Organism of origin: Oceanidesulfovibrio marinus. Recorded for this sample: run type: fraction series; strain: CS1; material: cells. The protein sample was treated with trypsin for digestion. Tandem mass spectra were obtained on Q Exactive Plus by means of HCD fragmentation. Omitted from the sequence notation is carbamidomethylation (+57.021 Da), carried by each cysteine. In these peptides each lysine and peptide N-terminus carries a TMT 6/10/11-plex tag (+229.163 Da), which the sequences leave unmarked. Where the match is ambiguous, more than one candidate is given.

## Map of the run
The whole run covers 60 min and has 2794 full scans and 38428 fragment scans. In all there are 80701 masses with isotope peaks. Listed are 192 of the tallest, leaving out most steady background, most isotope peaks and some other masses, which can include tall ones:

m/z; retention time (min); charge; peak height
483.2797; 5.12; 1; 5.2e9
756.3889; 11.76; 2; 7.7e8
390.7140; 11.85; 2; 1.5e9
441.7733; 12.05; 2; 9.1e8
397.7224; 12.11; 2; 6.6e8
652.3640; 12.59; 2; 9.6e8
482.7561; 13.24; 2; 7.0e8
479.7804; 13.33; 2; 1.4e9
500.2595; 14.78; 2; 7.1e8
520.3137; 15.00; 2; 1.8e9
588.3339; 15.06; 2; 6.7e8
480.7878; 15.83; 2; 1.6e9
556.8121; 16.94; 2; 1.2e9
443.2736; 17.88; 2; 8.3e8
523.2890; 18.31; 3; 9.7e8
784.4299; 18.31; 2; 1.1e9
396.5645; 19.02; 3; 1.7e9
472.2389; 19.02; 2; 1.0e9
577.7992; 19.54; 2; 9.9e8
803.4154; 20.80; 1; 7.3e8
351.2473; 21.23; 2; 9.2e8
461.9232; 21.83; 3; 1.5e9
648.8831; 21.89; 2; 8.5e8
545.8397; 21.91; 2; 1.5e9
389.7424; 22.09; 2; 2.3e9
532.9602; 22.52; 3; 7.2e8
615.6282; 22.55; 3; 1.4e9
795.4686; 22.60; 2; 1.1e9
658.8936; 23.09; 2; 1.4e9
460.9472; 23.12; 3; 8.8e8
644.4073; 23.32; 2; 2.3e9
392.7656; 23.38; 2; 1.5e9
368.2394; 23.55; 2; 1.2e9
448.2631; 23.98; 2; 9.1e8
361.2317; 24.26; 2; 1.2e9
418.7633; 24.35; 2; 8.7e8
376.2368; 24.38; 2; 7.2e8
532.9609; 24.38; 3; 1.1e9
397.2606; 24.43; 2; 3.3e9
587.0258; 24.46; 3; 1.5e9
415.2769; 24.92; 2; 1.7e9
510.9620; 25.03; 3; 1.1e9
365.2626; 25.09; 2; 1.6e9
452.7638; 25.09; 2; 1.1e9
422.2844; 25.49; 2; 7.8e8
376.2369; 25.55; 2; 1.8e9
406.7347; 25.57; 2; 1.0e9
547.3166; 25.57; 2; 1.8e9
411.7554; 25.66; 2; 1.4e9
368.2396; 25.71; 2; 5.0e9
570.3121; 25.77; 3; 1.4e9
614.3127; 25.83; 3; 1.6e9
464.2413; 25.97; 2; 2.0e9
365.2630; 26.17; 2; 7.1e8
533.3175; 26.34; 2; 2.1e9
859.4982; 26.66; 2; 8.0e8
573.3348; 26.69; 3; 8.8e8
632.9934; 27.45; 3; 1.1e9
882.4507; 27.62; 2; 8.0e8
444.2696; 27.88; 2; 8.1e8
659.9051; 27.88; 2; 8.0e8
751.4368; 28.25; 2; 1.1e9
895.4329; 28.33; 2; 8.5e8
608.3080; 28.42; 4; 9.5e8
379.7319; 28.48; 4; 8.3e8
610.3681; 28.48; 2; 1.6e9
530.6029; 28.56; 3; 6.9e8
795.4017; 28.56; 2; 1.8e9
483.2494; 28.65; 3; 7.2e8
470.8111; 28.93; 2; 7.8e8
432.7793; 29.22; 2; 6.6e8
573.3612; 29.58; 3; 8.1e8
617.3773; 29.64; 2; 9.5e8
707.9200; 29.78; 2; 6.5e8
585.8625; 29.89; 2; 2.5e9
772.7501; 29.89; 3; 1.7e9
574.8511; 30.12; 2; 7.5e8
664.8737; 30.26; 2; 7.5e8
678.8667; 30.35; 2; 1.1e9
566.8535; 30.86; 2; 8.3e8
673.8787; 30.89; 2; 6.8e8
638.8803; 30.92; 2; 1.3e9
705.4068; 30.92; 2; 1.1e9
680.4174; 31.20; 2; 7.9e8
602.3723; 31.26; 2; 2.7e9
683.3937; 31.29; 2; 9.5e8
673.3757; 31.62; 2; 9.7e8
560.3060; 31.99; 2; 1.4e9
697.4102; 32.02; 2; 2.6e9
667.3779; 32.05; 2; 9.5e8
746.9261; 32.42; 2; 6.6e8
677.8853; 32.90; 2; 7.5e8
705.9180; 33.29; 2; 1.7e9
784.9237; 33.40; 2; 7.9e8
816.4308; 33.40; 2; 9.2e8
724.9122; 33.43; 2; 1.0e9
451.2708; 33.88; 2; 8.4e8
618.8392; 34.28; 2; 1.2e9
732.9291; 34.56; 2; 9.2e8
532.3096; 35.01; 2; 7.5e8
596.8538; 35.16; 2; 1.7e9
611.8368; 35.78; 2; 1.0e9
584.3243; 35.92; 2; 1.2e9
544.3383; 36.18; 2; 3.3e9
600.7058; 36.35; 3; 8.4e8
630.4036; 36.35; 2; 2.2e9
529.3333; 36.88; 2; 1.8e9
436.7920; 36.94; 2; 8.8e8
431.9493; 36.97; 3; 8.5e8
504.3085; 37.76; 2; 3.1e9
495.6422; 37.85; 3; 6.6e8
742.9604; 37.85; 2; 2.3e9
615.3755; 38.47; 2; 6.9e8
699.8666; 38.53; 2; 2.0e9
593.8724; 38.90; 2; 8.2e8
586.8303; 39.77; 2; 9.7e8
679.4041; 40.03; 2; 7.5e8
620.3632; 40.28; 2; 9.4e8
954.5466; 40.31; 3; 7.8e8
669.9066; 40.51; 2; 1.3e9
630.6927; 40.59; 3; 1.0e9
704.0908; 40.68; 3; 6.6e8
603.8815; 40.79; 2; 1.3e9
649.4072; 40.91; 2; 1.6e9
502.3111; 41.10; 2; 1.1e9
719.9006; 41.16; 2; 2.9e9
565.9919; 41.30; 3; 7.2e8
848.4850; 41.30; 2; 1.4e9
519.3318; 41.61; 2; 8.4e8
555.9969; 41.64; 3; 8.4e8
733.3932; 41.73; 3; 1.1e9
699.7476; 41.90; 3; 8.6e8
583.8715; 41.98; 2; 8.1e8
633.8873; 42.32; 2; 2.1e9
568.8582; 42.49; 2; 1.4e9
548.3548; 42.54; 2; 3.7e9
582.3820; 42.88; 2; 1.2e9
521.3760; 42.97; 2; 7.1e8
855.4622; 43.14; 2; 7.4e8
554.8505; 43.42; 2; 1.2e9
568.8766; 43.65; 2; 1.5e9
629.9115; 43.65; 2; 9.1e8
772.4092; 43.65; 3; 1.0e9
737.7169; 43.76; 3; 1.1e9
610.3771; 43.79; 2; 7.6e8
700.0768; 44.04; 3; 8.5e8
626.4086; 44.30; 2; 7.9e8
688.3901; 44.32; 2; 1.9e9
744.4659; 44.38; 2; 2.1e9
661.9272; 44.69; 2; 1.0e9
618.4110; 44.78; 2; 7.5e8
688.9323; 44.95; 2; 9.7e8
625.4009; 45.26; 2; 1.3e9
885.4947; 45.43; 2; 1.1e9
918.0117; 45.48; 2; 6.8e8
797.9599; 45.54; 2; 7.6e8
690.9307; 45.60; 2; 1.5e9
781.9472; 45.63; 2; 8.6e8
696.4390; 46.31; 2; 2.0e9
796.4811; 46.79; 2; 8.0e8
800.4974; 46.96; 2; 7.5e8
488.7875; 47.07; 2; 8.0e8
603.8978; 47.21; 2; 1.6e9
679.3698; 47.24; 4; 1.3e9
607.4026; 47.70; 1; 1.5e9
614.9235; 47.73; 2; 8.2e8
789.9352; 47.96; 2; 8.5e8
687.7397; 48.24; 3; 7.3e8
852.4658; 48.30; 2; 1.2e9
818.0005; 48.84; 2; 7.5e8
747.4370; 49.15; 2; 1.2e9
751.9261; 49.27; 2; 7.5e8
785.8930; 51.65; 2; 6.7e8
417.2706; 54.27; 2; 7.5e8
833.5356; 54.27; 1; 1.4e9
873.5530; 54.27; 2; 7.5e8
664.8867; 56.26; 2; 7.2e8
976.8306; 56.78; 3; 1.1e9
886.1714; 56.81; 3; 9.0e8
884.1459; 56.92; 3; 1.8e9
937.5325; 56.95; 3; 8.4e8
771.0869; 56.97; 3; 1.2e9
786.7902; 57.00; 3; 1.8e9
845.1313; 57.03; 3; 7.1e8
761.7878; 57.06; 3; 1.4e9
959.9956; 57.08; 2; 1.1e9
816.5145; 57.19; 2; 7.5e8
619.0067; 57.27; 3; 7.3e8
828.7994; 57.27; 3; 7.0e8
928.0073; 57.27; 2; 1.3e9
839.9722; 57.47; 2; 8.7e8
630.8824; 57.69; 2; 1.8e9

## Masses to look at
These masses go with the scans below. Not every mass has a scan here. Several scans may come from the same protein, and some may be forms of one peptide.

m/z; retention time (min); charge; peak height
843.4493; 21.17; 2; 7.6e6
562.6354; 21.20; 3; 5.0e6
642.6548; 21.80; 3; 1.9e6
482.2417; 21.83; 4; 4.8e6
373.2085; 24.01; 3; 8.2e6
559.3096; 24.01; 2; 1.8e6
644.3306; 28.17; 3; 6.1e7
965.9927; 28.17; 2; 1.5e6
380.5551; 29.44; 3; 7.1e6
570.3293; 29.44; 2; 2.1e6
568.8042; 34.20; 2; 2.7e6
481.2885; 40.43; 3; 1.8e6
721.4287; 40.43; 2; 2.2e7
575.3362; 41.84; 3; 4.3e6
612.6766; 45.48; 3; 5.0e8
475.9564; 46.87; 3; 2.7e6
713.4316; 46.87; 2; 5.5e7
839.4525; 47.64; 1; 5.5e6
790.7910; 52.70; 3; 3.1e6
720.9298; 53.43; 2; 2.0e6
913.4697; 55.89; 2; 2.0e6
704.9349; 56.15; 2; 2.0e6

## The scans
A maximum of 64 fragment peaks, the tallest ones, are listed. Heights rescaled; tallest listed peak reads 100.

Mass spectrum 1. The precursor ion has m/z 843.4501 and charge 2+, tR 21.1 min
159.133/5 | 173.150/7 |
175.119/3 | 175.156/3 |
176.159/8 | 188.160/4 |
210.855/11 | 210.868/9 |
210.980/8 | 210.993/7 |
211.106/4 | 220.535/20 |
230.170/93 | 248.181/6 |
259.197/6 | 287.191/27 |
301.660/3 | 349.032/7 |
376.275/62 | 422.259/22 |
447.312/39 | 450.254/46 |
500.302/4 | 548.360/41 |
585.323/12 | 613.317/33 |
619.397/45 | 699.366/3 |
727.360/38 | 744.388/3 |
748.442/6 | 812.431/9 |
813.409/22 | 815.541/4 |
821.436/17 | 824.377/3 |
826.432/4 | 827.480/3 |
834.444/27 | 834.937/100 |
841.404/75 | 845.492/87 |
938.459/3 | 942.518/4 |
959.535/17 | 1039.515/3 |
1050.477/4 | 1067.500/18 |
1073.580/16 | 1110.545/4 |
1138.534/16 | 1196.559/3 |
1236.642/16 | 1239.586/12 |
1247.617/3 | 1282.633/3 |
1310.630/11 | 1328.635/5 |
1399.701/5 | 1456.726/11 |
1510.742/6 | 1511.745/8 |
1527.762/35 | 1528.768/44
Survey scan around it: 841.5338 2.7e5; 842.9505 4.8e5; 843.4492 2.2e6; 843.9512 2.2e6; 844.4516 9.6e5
Possible sequences:
- GYYNNPEATAK | confident
From: AMP-binding protein (E8L03_16670, A0ABX6NLF6)
Peak assignments: 376.275 is y1 | 447.312 is y2 | 548.360 is y3 | 619.397 is y4 | 748.442 is y5 | 845.492 is y6 | 959.535 is y7 | 1073.580 is y8 | 1236.642 is y9 | 1399.701 is y10 | 287.191 is b1 | 450.254 is b2 | 613.317 is b3 | 727.360 is b4 | 841.404 is b5 | 938.459 is b6 | 1067.500 is b7 | 1138.534 is b8 | 1239.586 is b9 | 1310.630 is b10 | 827.480 is y6-H2O | 824.377 is b5-NH3 | 1050.477 is b7-NH3 | 259.197 is a1 | 422.259 is a2 | 585.323 is a3 | 699.366 is a4 | 813.409 is a5 | 1110.545 is a8 | 1282.633 is a10 | 834.444 is prec-H2O^2+ | 834.937 is prec-NH3^2+ | 230.170 is whole tag

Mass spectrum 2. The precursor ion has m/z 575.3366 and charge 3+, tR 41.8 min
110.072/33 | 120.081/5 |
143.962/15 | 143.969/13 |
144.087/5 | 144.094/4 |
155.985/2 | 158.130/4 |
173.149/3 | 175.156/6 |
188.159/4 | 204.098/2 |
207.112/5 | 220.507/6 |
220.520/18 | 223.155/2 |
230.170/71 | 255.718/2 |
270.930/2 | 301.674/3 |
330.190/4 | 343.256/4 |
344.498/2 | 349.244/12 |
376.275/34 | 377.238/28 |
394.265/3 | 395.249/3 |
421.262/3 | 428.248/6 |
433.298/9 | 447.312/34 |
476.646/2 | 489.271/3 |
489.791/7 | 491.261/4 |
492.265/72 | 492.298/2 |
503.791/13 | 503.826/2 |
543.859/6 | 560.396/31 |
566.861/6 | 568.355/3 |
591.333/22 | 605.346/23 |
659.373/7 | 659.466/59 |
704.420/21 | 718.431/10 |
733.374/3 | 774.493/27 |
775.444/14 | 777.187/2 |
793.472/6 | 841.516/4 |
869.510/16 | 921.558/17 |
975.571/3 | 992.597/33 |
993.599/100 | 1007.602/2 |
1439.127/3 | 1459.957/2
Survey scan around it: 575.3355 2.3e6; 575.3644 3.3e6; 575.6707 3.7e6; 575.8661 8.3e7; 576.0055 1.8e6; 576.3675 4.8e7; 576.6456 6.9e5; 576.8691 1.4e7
Possible sequences:
- MQIGPIHIGDGK | confident
From: Malto-oligosyltrehalose trehalohydrolase (treZ, A0A6P1ZES5)
Peak assignments: 376.275 is y1 | 433.298 is y2 | 605.346 is y4 | 718.431 is y5 | 428.248 is y6^2+ | 489.271 is b2 | 659.373 is b4 | 869.510 is b6 | 503.791 is b7^2+ | 841.516 is a6 | 110.072 is immonium H | 230.170 is whole tag

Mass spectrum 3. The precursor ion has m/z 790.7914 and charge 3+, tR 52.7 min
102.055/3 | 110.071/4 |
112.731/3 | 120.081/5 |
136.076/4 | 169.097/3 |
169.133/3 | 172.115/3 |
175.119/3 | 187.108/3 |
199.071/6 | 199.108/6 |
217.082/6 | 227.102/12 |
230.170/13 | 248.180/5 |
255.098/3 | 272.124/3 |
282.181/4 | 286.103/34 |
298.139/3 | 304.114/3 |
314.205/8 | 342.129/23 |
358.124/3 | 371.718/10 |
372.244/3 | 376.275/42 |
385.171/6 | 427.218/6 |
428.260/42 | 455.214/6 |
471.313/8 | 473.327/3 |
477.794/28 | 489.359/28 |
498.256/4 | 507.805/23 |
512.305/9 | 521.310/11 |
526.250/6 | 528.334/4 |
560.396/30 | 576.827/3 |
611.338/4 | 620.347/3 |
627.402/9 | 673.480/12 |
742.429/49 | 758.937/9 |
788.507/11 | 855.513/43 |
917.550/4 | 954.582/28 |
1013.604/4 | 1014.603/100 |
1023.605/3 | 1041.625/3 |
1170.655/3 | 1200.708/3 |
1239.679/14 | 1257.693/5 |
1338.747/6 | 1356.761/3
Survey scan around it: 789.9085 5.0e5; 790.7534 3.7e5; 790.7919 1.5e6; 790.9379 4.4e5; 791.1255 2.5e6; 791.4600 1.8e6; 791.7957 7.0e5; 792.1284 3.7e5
Possible sequences:
- AAVGVDLVSESVPEDIALK | confident
From: 3-hydroxyacyl-CoA dehydrogenase (E8L03_06440, A0ABX6NDB0)
Peak assignments: 376.275 is y1 | 489.359 is y2 | 560.396 is y3 | 673.480 is y4 | 788.507 is y5 | 917.550 is y6 | 1014.603 is y7 | 507.805 is y7^2+ | 1200.708 is y9 | 372.244 is b2 | 471.313 is b3 | 528.334 is b4 | 627.402 is b5 | 742.429 is b6 | 855.513 is b7 | 954.582 is b8 | 1170.655 is b10 | 1257.693 is b11 | 1356.761 is b12 | 1023.605 is b9-H2O | 1239.679 is b11-H2O | 1338.747 is b12-H2O | 169.097 is internal VS-H2O | 187.108 is internal VS | 199.071 is internal SE-H2O | 199.108 is internal PE-CO | 217.082 is internal SE | 227.102 is internal PE | 272.124 is internal GVD | 286.103 is internal SES-H2O | 304.114 is internal SES | 342.129 is internal PED | 455.214 is internal PEDI | 526.250 is internal PEDIA | 102.055 is immonium E | 230.170 is whole tag

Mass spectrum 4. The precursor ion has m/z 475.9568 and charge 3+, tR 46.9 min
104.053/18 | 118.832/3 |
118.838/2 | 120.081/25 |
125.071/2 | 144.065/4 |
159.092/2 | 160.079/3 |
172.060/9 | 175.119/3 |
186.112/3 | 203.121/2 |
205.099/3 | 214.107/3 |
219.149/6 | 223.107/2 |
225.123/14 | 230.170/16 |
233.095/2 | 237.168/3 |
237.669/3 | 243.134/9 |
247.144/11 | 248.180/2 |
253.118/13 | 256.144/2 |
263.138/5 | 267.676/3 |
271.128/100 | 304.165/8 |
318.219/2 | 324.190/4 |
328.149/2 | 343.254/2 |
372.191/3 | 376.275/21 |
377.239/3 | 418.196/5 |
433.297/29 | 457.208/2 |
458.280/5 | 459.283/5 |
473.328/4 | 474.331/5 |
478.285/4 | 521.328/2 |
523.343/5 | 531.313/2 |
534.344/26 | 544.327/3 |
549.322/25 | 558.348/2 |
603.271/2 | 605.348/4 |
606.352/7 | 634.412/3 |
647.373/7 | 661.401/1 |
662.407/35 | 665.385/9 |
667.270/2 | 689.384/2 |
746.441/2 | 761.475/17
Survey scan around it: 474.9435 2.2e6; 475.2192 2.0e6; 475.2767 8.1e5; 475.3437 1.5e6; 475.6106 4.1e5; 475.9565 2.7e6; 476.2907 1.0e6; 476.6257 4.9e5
Possible sequences:
- FTALVMTGK | confident
From: Deoxyhypusine synthase (DQK91_21460, A0A6P1ZAN3)
Peak assignments: 376.275 is y1 | 433.297 is y2 | 534.344 is y3 | 267.676 is y3^2+ | 665.385 is y4 | 377.239 is b1 | 478.285 is b2 | 549.322 is b3 | 662.407 is b4 | 761.475 is b5 | 647.373 is y4-H2O | 324.190 is y4-H2O^2+ | 746.441 is y5-H2O | 531.313 is b3-H2O | 521.328 is a3 | 634.412 is a4 | 205.099 is internal MT-CO | 233.095 is internal MT | 104.053 is immonium M | 120.081 is immonium F | 230.170 is whole tag

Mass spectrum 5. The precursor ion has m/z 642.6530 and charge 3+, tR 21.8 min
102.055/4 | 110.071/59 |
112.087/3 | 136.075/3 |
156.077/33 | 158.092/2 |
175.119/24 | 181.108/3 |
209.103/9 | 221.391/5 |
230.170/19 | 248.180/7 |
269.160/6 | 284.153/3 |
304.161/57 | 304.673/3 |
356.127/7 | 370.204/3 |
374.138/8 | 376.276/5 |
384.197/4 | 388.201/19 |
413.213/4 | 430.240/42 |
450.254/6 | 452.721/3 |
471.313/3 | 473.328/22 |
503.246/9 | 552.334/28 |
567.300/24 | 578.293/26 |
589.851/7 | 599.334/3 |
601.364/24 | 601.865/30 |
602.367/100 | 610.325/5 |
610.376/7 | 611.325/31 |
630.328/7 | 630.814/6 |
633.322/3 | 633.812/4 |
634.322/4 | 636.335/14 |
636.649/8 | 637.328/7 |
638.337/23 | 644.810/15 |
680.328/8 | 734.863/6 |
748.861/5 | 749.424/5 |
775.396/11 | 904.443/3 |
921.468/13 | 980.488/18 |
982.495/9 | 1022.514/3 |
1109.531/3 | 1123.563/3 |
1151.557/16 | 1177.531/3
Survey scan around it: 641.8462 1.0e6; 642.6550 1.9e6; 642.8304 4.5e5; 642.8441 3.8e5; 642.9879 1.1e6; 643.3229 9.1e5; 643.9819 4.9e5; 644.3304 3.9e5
Possible sequences:
- GYWIGDTEHAHPGTR | confident
From: Malto-oligosyltrehalose trehalohydrolase (treZ, A0A6P1ZES5)
Peak assignments: 175.119 is y1 | 430.240 is y4 | 567.300 is y5 | 284.153 is y5^2+ | 638.337 is y6 | 775.396 is y7 | 388.201 is y7^2+ | 904.443 is y8 | 452.721 is y8^2+ | 503.246 is y9^2+ | 1177.531 is y11 | 450.254 is b2 | 636.335 is b3 | 749.424 is b4 | 921.468 is b6 | 1022.514 is b7 | 1151.557 is b8 | 644.810 is b9^2+ | 680.328 is b10^2+ | 748.861 is b11^2+ | 158.092 is y1-NH3 | 413.213 is y4-NH3 | 1123.563 is a8 | 636.649 is prec-H2O^3+ | 102.055 is immonium E | 110.071 is immonium H | 112.087 is immonium R-NH3 | 136.075 is immonium Y | 230.170 is whole tag

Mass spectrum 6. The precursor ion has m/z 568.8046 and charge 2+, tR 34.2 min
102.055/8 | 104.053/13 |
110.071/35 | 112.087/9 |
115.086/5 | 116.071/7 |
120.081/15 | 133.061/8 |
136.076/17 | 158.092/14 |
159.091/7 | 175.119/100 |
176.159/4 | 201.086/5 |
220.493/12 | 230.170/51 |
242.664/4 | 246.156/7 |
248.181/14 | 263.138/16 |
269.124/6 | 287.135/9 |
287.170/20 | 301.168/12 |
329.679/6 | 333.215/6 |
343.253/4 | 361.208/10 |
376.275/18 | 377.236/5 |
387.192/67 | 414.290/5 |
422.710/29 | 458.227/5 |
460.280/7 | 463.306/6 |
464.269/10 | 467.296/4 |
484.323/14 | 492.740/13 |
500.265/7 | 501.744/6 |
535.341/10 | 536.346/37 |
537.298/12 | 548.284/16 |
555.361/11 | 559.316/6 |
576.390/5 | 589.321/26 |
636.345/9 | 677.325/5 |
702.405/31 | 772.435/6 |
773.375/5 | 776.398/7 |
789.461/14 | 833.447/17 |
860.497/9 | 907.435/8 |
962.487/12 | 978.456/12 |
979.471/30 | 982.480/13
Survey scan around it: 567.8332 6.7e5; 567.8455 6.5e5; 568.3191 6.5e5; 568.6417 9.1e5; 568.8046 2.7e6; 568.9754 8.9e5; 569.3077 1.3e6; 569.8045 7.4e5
Possible sequences:
- MVELMER | confident
From: Glucans biosynthesis glucosyltransferase H (mdoH, A0ABX6NKJ7)
Peak assignments: 175.119 is y1 | 548.284 is y4 | 677.325 is y5 | 776.398 is y6 | 361.208 is b1 | 460.280 is b2 | 589.321 is b3 | 702.405 is b4 | 833.447 is b5 | 962.487 is b6 | 158.092 is y1-NH3 | 287.135 is y2-NH3 | 333.215 is a1 | 102.055 is immonium E | 104.053 is immonium M | 112.087 is immonium R-NH3 | 230.170 is whole tag

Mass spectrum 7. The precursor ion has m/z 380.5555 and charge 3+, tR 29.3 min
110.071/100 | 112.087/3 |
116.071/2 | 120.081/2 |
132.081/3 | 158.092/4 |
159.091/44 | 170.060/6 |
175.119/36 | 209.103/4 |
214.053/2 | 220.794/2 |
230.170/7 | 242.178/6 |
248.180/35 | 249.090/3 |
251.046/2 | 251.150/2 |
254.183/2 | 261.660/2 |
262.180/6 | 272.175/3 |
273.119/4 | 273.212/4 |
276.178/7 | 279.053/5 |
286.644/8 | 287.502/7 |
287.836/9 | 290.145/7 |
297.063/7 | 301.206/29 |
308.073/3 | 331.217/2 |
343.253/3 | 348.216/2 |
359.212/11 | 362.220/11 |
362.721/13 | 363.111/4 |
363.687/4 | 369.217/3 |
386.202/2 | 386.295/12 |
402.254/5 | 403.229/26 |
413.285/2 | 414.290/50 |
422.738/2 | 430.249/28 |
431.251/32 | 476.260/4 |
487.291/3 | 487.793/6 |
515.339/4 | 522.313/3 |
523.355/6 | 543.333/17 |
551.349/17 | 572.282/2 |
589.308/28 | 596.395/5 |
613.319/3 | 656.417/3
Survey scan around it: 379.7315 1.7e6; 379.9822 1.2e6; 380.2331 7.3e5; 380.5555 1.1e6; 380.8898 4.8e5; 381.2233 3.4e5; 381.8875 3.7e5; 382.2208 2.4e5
Possible sequences:
- AIHWLDR | confident
From: Malto-oligosyltrehalose trehalohydrolase (treZ, A0A6P1ZES5)
Peak assignments: 175.119 is y1 | 290.145 is y2 | 403.229 is y3 | 589.308 is y4 | 363.687 is y5^2+ | 301.206 is b1 | 414.290 is b2 | 551.349 is b3 | 276.178 is b3^2+ | 369.217 is b4^2+ | 158.092 is y1-NH3 | 273.119 is y2-NH3 | 386.202 is y3-NH3 | 572.282 is y4-NH3 | 286.644 is y4-NH3^2+ | 273.212 is a1 | 386.295 is a2 | 523.355 is a3 | 251.150 is internal IH | 110.071 is immonium H | 112.087 is immonium R-NH3 | 159.091 is immonium W | 230.170 is whole tag

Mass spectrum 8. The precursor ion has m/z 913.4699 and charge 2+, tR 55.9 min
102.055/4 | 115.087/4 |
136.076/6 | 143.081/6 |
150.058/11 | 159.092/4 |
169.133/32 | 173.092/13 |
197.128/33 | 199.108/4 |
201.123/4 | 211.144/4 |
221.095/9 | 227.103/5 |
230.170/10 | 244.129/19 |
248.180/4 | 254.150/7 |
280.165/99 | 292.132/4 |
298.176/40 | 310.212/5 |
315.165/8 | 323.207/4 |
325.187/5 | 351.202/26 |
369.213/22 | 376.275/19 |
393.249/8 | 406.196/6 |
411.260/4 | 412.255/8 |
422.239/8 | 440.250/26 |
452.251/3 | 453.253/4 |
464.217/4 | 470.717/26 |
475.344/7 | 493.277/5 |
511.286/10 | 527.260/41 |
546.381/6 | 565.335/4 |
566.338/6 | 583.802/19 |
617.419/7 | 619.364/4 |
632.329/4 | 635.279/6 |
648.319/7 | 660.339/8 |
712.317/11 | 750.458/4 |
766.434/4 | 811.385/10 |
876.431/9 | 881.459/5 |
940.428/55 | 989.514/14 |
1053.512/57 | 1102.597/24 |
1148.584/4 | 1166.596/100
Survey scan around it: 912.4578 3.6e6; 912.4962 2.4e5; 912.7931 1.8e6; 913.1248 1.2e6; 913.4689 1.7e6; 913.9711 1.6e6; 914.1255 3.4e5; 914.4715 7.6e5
Possible sequences: no peptide assigned

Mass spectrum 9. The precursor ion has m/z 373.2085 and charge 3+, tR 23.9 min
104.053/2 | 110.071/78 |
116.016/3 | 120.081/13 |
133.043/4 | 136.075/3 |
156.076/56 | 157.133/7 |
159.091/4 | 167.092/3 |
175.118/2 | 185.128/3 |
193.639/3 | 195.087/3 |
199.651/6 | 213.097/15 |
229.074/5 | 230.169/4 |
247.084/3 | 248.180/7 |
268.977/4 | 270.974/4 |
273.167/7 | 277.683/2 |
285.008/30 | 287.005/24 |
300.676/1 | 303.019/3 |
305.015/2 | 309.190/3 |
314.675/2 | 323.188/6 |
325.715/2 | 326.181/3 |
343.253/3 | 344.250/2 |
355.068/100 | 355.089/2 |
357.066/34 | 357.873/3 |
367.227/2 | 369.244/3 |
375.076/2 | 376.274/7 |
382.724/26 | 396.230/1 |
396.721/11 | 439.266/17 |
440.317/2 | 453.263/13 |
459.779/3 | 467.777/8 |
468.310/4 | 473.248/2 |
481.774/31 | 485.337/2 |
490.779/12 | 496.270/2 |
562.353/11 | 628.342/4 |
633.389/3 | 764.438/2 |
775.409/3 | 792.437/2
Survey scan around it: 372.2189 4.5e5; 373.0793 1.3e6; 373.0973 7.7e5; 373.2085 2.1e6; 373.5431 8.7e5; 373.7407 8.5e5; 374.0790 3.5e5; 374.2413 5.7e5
Possible sequences:
- RVCFLGH | confident
From: AMP-binding protein (E8L03_16670, A0ABX6NLF6)
Peak assignments: 156.076 is y1 | 213.097 is y2 | 326.181 is y3 | 473.248 is y4 | 193.639 is b1^2+ | 485.337 is b2 | 323.188 is b3^2+ | 792.437 is b4 | 396.721 is b4^2+ | 453.263 is b5^2+ | 481.774 is b6^2+ | 195.087 is y2-H2O | 468.310 is b2-NH3 | 628.342 is b3-NH3 | 314.675 is b3-NH3^2+ | 775.409 is b4-NH3 | 764.438 is a4 | 110.071 is immonium H | 120.081 is immonium F | 133.043 is immonium C(cam) | 230.169 is whole tag

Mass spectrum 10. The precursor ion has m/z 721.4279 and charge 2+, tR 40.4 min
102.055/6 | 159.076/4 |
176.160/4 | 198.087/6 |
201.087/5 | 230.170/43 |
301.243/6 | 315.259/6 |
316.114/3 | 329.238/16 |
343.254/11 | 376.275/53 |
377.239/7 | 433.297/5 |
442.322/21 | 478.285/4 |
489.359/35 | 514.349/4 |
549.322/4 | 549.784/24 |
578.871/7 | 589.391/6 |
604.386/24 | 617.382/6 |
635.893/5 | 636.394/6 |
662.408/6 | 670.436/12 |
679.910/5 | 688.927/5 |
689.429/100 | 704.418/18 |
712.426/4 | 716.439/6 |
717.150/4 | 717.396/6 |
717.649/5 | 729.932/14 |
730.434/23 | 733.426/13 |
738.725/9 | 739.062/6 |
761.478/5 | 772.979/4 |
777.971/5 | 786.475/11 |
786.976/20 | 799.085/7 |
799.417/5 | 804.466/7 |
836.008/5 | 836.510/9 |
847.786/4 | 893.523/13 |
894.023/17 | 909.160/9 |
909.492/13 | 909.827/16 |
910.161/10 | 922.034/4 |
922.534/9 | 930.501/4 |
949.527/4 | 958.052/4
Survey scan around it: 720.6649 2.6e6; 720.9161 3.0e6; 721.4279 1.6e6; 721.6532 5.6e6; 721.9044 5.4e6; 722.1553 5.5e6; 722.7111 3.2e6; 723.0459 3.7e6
Compared with scan 4, this peptide measures about 15.99 Da heavier. The peaks in common include scan 4's b1, b2, b3, b4, b5, y1 and y2.
Possible sequences:
- FTALVM[Oxidation]TGK | fairly confident
From: Deoxyhypusine synthase (DQK91_21460, A0A6P1ZAN3)
Peak assignments: 376.275 is y1 | 433.297 is y2 | 377.239 is b1 | 478.285 is b2 | 549.322 is b3 | 662.408 is b4 | 761.478 is b5 | 617.382 is y4-CH4SO | 689.429 is prec-CH4SO^2+ | 712.426 is prec-H2O^2+ | 230.170 is whole tag

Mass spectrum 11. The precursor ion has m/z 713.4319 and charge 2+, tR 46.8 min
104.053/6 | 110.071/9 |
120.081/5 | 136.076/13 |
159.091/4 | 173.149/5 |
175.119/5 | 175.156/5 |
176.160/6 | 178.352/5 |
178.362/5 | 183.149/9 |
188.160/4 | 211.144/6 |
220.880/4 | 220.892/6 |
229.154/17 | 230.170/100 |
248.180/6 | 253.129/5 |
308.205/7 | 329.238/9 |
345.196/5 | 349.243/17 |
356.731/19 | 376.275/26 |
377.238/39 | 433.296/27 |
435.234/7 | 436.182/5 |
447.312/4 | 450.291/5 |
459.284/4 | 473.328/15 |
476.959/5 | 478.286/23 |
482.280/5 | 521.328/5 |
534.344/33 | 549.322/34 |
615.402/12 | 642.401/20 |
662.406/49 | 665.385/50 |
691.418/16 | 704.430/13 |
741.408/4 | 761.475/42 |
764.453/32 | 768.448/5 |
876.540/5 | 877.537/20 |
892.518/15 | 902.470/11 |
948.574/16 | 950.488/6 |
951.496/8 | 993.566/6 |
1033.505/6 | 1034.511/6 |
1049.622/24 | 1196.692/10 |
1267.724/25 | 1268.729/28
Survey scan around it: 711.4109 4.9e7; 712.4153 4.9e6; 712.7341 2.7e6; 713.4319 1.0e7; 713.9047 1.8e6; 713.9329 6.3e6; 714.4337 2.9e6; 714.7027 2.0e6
Same neutral mass as scan 4, at another charge and at about the same time. Recurring here: scan 4's b2, b3, b4, b5, y1, y2, y3 and y4.
Possible sequences:
- FTALVMTGK | confident
From: Deoxyhypusine synthase (DQK91_21460, A0A6P1ZAN3)
Peak assignments: 376.275 is y1 | 433.296 is y2 | 534.344 is y3 | 665.385 is y4 | 764.453 is y5 | 877.537 is y6 | 948.574 is y7 | 1049.622 is y8 | 377.238 is b1 | 478.286 is b2 | 549.322 is b3 | 662.406 is b4 | 761.475 is b5 | 892.518 is b6 | 993.566 is b7 | 349.243 is a1 | 450.291 is a2 | 521.328 is a3 | 704.430 is prec-H2O^2+ | 104.053 is immonium M | 120.081 is immonium F | 230.170 is whole tag

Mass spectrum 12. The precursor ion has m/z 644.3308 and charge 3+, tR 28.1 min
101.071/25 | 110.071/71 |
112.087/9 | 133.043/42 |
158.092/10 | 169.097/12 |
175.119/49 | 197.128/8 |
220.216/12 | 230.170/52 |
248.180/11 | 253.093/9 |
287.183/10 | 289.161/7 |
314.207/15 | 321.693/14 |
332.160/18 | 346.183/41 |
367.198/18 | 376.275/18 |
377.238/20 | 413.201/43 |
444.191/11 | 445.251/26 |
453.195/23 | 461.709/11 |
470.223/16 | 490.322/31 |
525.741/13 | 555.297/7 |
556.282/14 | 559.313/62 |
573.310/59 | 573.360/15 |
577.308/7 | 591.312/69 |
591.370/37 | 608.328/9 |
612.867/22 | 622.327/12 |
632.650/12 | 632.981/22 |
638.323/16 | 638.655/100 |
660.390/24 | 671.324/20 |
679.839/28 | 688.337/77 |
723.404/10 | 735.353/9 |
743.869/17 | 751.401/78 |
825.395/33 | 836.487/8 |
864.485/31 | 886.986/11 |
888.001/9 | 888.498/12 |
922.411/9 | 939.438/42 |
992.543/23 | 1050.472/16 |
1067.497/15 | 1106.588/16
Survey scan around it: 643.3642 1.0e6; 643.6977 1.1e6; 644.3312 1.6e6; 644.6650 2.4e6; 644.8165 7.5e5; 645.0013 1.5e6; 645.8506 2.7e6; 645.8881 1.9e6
Possible sequences:
- FITCIQNHDQVGNR | confident
From: Malto-oligosyltrehalose trehalohydrolase (treZ, A0A6P1ZES5)
Peak assignments: 175.119 is y1 | 289.161 is y2 | 346.183 is y3 | 445.251 is y4 | 573.310 is y5 | 688.337 is y6 | 825.395 is y7 | 413.201 is y7^2+ | 939.438 is y8 | 470.223 is y8^2+ | 1067.497 is y9 | 377.238 is b1 | 490.322 is b2 | 591.370 is b3 | 751.401 is b4 | 864.485 is b5 | 992.543 is b6 | 1106.588 is b7 | 622.327 is b8^2+ | 679.839 is b9^2+ | 743.869 is b10^2+ | 158.092 is y1-NH3 | 556.282 is y5-NH3 | 922.411 is y8-NH3 | 461.709 is y8-NH3^2+ | 1050.472 is y9-NH3 | 525.741 is y9-NH3^2+ | 573.360 is b3-H2O | 671.324 is b9-NH3^2+ | 735.353 is b10-NH3^2+ | 723.404 is a4 | 836.487 is a5 | 638.323 is prec-H2O^3+ | 638.655 is prec-NH3^3+ | 253.093 is internal HD | 101.071 is immonium Q | 110.071 is immonium H | 112.087 is immonium R-NH3 | 133.043 is immonium C(cam) | 230.170 is whole tag

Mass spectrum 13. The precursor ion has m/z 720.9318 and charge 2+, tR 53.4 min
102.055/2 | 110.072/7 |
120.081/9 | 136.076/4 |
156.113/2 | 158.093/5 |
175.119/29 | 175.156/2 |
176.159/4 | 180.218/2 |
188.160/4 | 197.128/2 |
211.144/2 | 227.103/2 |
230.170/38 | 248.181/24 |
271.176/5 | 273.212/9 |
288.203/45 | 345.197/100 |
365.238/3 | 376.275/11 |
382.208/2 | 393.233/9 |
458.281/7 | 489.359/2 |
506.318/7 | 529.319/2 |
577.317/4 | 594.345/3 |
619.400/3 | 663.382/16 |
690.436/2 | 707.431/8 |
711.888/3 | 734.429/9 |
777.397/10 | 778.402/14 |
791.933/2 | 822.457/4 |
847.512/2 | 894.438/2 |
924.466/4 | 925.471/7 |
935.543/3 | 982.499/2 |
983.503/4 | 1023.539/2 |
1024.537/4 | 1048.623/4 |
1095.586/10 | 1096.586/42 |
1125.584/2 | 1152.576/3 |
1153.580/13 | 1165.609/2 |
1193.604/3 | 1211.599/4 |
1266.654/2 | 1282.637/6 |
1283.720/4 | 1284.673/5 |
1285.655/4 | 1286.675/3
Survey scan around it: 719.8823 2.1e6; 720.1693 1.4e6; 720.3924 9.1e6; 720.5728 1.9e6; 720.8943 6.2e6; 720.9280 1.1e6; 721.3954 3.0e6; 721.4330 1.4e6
Possible sequences:
- YLIDLW[Dioxidation]K | tentative
From: Deoxyhypusine synthase (DQK91_21460, A0A6P1ZAN3), if the peptide is right
Peak assignments: 376.275 is y1 | 594.345 is y2 | 707.431 is y3 | 822.457 is y4 | 935.543 is y5 | 1048.623 is y6 | 393.233 is b1 | 506.318 is b2 | 619.400 is b3 | 734.429 is b4 | 847.512 is b5 | 577.317 is y2-NH3 | 365.238 is a1 | 136.076 is immonium Y | 230.170 is whole tag

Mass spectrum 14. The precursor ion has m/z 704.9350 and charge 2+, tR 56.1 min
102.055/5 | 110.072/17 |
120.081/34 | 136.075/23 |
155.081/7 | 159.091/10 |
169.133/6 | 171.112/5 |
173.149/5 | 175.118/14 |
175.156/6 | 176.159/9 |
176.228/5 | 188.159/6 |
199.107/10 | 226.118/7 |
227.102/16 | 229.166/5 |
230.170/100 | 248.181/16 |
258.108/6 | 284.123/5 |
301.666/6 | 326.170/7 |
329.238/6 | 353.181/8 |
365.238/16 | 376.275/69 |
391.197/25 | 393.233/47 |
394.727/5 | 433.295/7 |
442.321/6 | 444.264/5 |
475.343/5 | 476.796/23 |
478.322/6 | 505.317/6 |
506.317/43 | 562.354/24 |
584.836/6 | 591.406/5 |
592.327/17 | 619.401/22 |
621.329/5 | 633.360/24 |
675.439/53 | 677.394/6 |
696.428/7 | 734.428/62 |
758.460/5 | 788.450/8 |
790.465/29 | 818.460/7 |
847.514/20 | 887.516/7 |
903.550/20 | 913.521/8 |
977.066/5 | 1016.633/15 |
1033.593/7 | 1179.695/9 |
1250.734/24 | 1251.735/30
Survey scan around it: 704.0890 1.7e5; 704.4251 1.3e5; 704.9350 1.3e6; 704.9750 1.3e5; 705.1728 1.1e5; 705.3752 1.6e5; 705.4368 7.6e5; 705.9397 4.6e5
Possible sequences:
- YLIDLWK | confident
From: Deoxyhypusine synthase (DQK91_21460, A0A6P1ZAN3)
Peak assignments: 376.275 is y1 | 562.354 is y2 | 675.439 is y3 | 790.465 is y4 | 903.550 is y5 | 1016.633 is y6 | 393.233 is b1 | 506.317 is b2 | 619.401 is b3 | 734.428 is b4 | 847.514 is b5 | 1033.593 is b6 | 365.238 is a1 | 478.322 is a2 | 591.406 is a3 | 136.075 is immonium Y | 159.091 is immonium W | 230.170 is whole tag

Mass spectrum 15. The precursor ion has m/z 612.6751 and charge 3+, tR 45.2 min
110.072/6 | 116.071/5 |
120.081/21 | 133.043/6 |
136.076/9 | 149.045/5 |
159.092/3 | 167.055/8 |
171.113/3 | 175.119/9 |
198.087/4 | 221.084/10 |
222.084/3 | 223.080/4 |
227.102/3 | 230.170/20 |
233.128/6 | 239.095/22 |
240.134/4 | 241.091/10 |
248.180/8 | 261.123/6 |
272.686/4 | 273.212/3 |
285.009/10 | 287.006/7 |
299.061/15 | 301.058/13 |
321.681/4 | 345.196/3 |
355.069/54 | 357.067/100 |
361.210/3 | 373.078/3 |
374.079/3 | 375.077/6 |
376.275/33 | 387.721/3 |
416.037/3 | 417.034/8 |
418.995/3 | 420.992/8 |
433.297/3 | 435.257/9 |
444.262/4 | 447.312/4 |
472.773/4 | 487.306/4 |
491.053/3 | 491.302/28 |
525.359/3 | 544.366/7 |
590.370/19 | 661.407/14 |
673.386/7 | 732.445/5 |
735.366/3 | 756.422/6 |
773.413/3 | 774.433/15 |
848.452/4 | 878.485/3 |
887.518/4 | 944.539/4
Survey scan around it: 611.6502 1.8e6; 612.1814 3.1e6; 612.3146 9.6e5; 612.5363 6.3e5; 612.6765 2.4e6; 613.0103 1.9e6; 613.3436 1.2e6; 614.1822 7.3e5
Possible sequences:
- SIGWTLGCAAVDK | confident
From: MarR family transcriptional regulator (E8L03_17655, A0ABX6NKS4)
Peak assignments: 376.275 is y1 | 491.302 is y2 | 590.370 is y3 | 661.407 is y4 | 732.445 is y5 | 487.306 is b3 | 673.386 is b4 | 774.433 is b5 | 887.518 is b6 | 944.539 is b7 | 756.422 is b5-H2O | 133.043 is immonium C(cam) | 159.092 is immonium W | 230.170 is whole tag

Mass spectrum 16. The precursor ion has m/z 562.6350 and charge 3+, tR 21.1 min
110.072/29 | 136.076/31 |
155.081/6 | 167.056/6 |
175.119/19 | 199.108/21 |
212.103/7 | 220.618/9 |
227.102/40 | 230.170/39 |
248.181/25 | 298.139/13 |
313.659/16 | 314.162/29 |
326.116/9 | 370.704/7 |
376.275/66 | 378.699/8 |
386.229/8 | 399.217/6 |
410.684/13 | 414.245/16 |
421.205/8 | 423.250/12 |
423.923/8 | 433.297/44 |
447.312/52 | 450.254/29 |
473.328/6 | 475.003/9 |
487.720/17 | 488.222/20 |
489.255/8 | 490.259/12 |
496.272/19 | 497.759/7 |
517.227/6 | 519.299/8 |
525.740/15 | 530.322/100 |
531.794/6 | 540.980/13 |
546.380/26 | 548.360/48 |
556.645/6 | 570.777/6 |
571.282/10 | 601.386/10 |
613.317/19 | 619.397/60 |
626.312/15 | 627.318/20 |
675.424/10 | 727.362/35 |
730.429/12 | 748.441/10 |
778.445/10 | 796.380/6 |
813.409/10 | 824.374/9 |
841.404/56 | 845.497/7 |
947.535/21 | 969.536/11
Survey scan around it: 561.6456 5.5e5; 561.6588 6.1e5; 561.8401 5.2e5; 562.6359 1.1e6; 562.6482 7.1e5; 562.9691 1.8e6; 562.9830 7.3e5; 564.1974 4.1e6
Same neutral mass as scan 1, in a different charge state and at about the same time. Shared peaks include that scan's b4, b5, y1, y2, y3, y4, y5 and y6.
Possible sequences:
- GYYNNPEATAK | confident
From: AMP-binding protein (E8L03_16670, A0ABX6NLF6)
Peak assignments: 376.275 is y1 | 447.312 is y2 | 548.360 is y3 | 619.397 is y4 | 748.441 is y5 | 845.497 is y6 | 423.250 is y6^2+ | 450.254 is b2 | 613.317 is b3 | 727.362 is b4 | 841.404 is b5 | 601.386 is y4-H2O | 730.429 is y5-H2O | 414.245 is y6-H2O^2+ | 824.374 is b5-NH3 | 813.409 is a5 | 298.139 is internal PEA | 136.076 is immonium Y | 230.170 is whole tag

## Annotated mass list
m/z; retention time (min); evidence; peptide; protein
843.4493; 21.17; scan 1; GYYNNPEATAK; AMP-binding protein (A0ABX6NLF6)
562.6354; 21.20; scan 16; GYYNNPEATAK; AMP-binding protein (A0ABX6NLF6)
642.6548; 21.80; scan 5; GYWIGDTEHAHPGTR; treZ
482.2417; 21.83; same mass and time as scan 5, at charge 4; GYWIGDTEHAHPGTR; treZ
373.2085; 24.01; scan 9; RVCFLGH; AMP-binding protein (A0ABX6NLF6)
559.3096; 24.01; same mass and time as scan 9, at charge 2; RVCFLGH; AMP-binding protein (A0ABX6NLF6)
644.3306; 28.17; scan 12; FITCIQNHDQVGNR; treZ
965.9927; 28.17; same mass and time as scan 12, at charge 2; FITCIQNHDQVGNR; treZ
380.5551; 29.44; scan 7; AIHWLDR; treZ
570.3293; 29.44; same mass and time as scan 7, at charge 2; AIHWLDR; treZ
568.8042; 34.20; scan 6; MVELMER; mdoH
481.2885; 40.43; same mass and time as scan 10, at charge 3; FTALVM[Oxidation]TGK; Deoxyhypusine synthase (A0A6P1ZAN3)
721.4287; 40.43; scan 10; FTALVM[Oxidation]TGK; Deoxyhypusine synthase (A0A6P1ZAN3)
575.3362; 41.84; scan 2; MQIGPIHIGDGK; treZ
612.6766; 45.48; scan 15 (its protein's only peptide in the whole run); SIGWTLGCAAVDK; MarR family transcriptional regulator (A0ABX6NKS4) (rests on one peptide)
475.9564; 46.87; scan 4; FTALVMTGK; Deoxyhypusine synthase (A0A6P1ZAN3)
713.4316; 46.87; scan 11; FTALVMTGK; Deoxyhypusine synthase (A0A6P1ZAN3)
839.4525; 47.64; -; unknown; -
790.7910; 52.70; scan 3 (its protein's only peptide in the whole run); AAVGVDLVSESVPEDIALK; 3-hydroxyacyl-CoA dehydrogenase (A0ABX6NDB0) (rests on one peptide)
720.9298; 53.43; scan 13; YLIDLW[Dioxidation]K (only a guess); Deoxyhypusine synthase (A0A6P1ZAN3), if the peptide is right
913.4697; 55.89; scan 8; unknown; -
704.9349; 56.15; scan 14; YLIDLWK; Deoxyhypusine synthase (A0A6P1ZAN3)

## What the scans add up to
- Scans 1, 9 and 16: 2 peptides of AMP-binding protein (E8L03_16670, A0ABX6NLF6). These scans cover residues 152-158 and 403-413 of its 550 residues.
- Scans 2, 5, 7 and 12: 4 peptides of Malto-oligosyltrehalose trehalohydrolase (treZ, A0A6P1ZES5). These scans cover residues 1-12, 48-62, 251-257 and 389-402 of its 604 residues.
- Scans 4, 10, 11 and 14: 2 peptides of Deoxyhypusine synthase (DQK91_21460, A0A6P1ZAN3). These scans cover residues 127-133 and 194-202 of its 323 residues. Scan 13 may belong here too.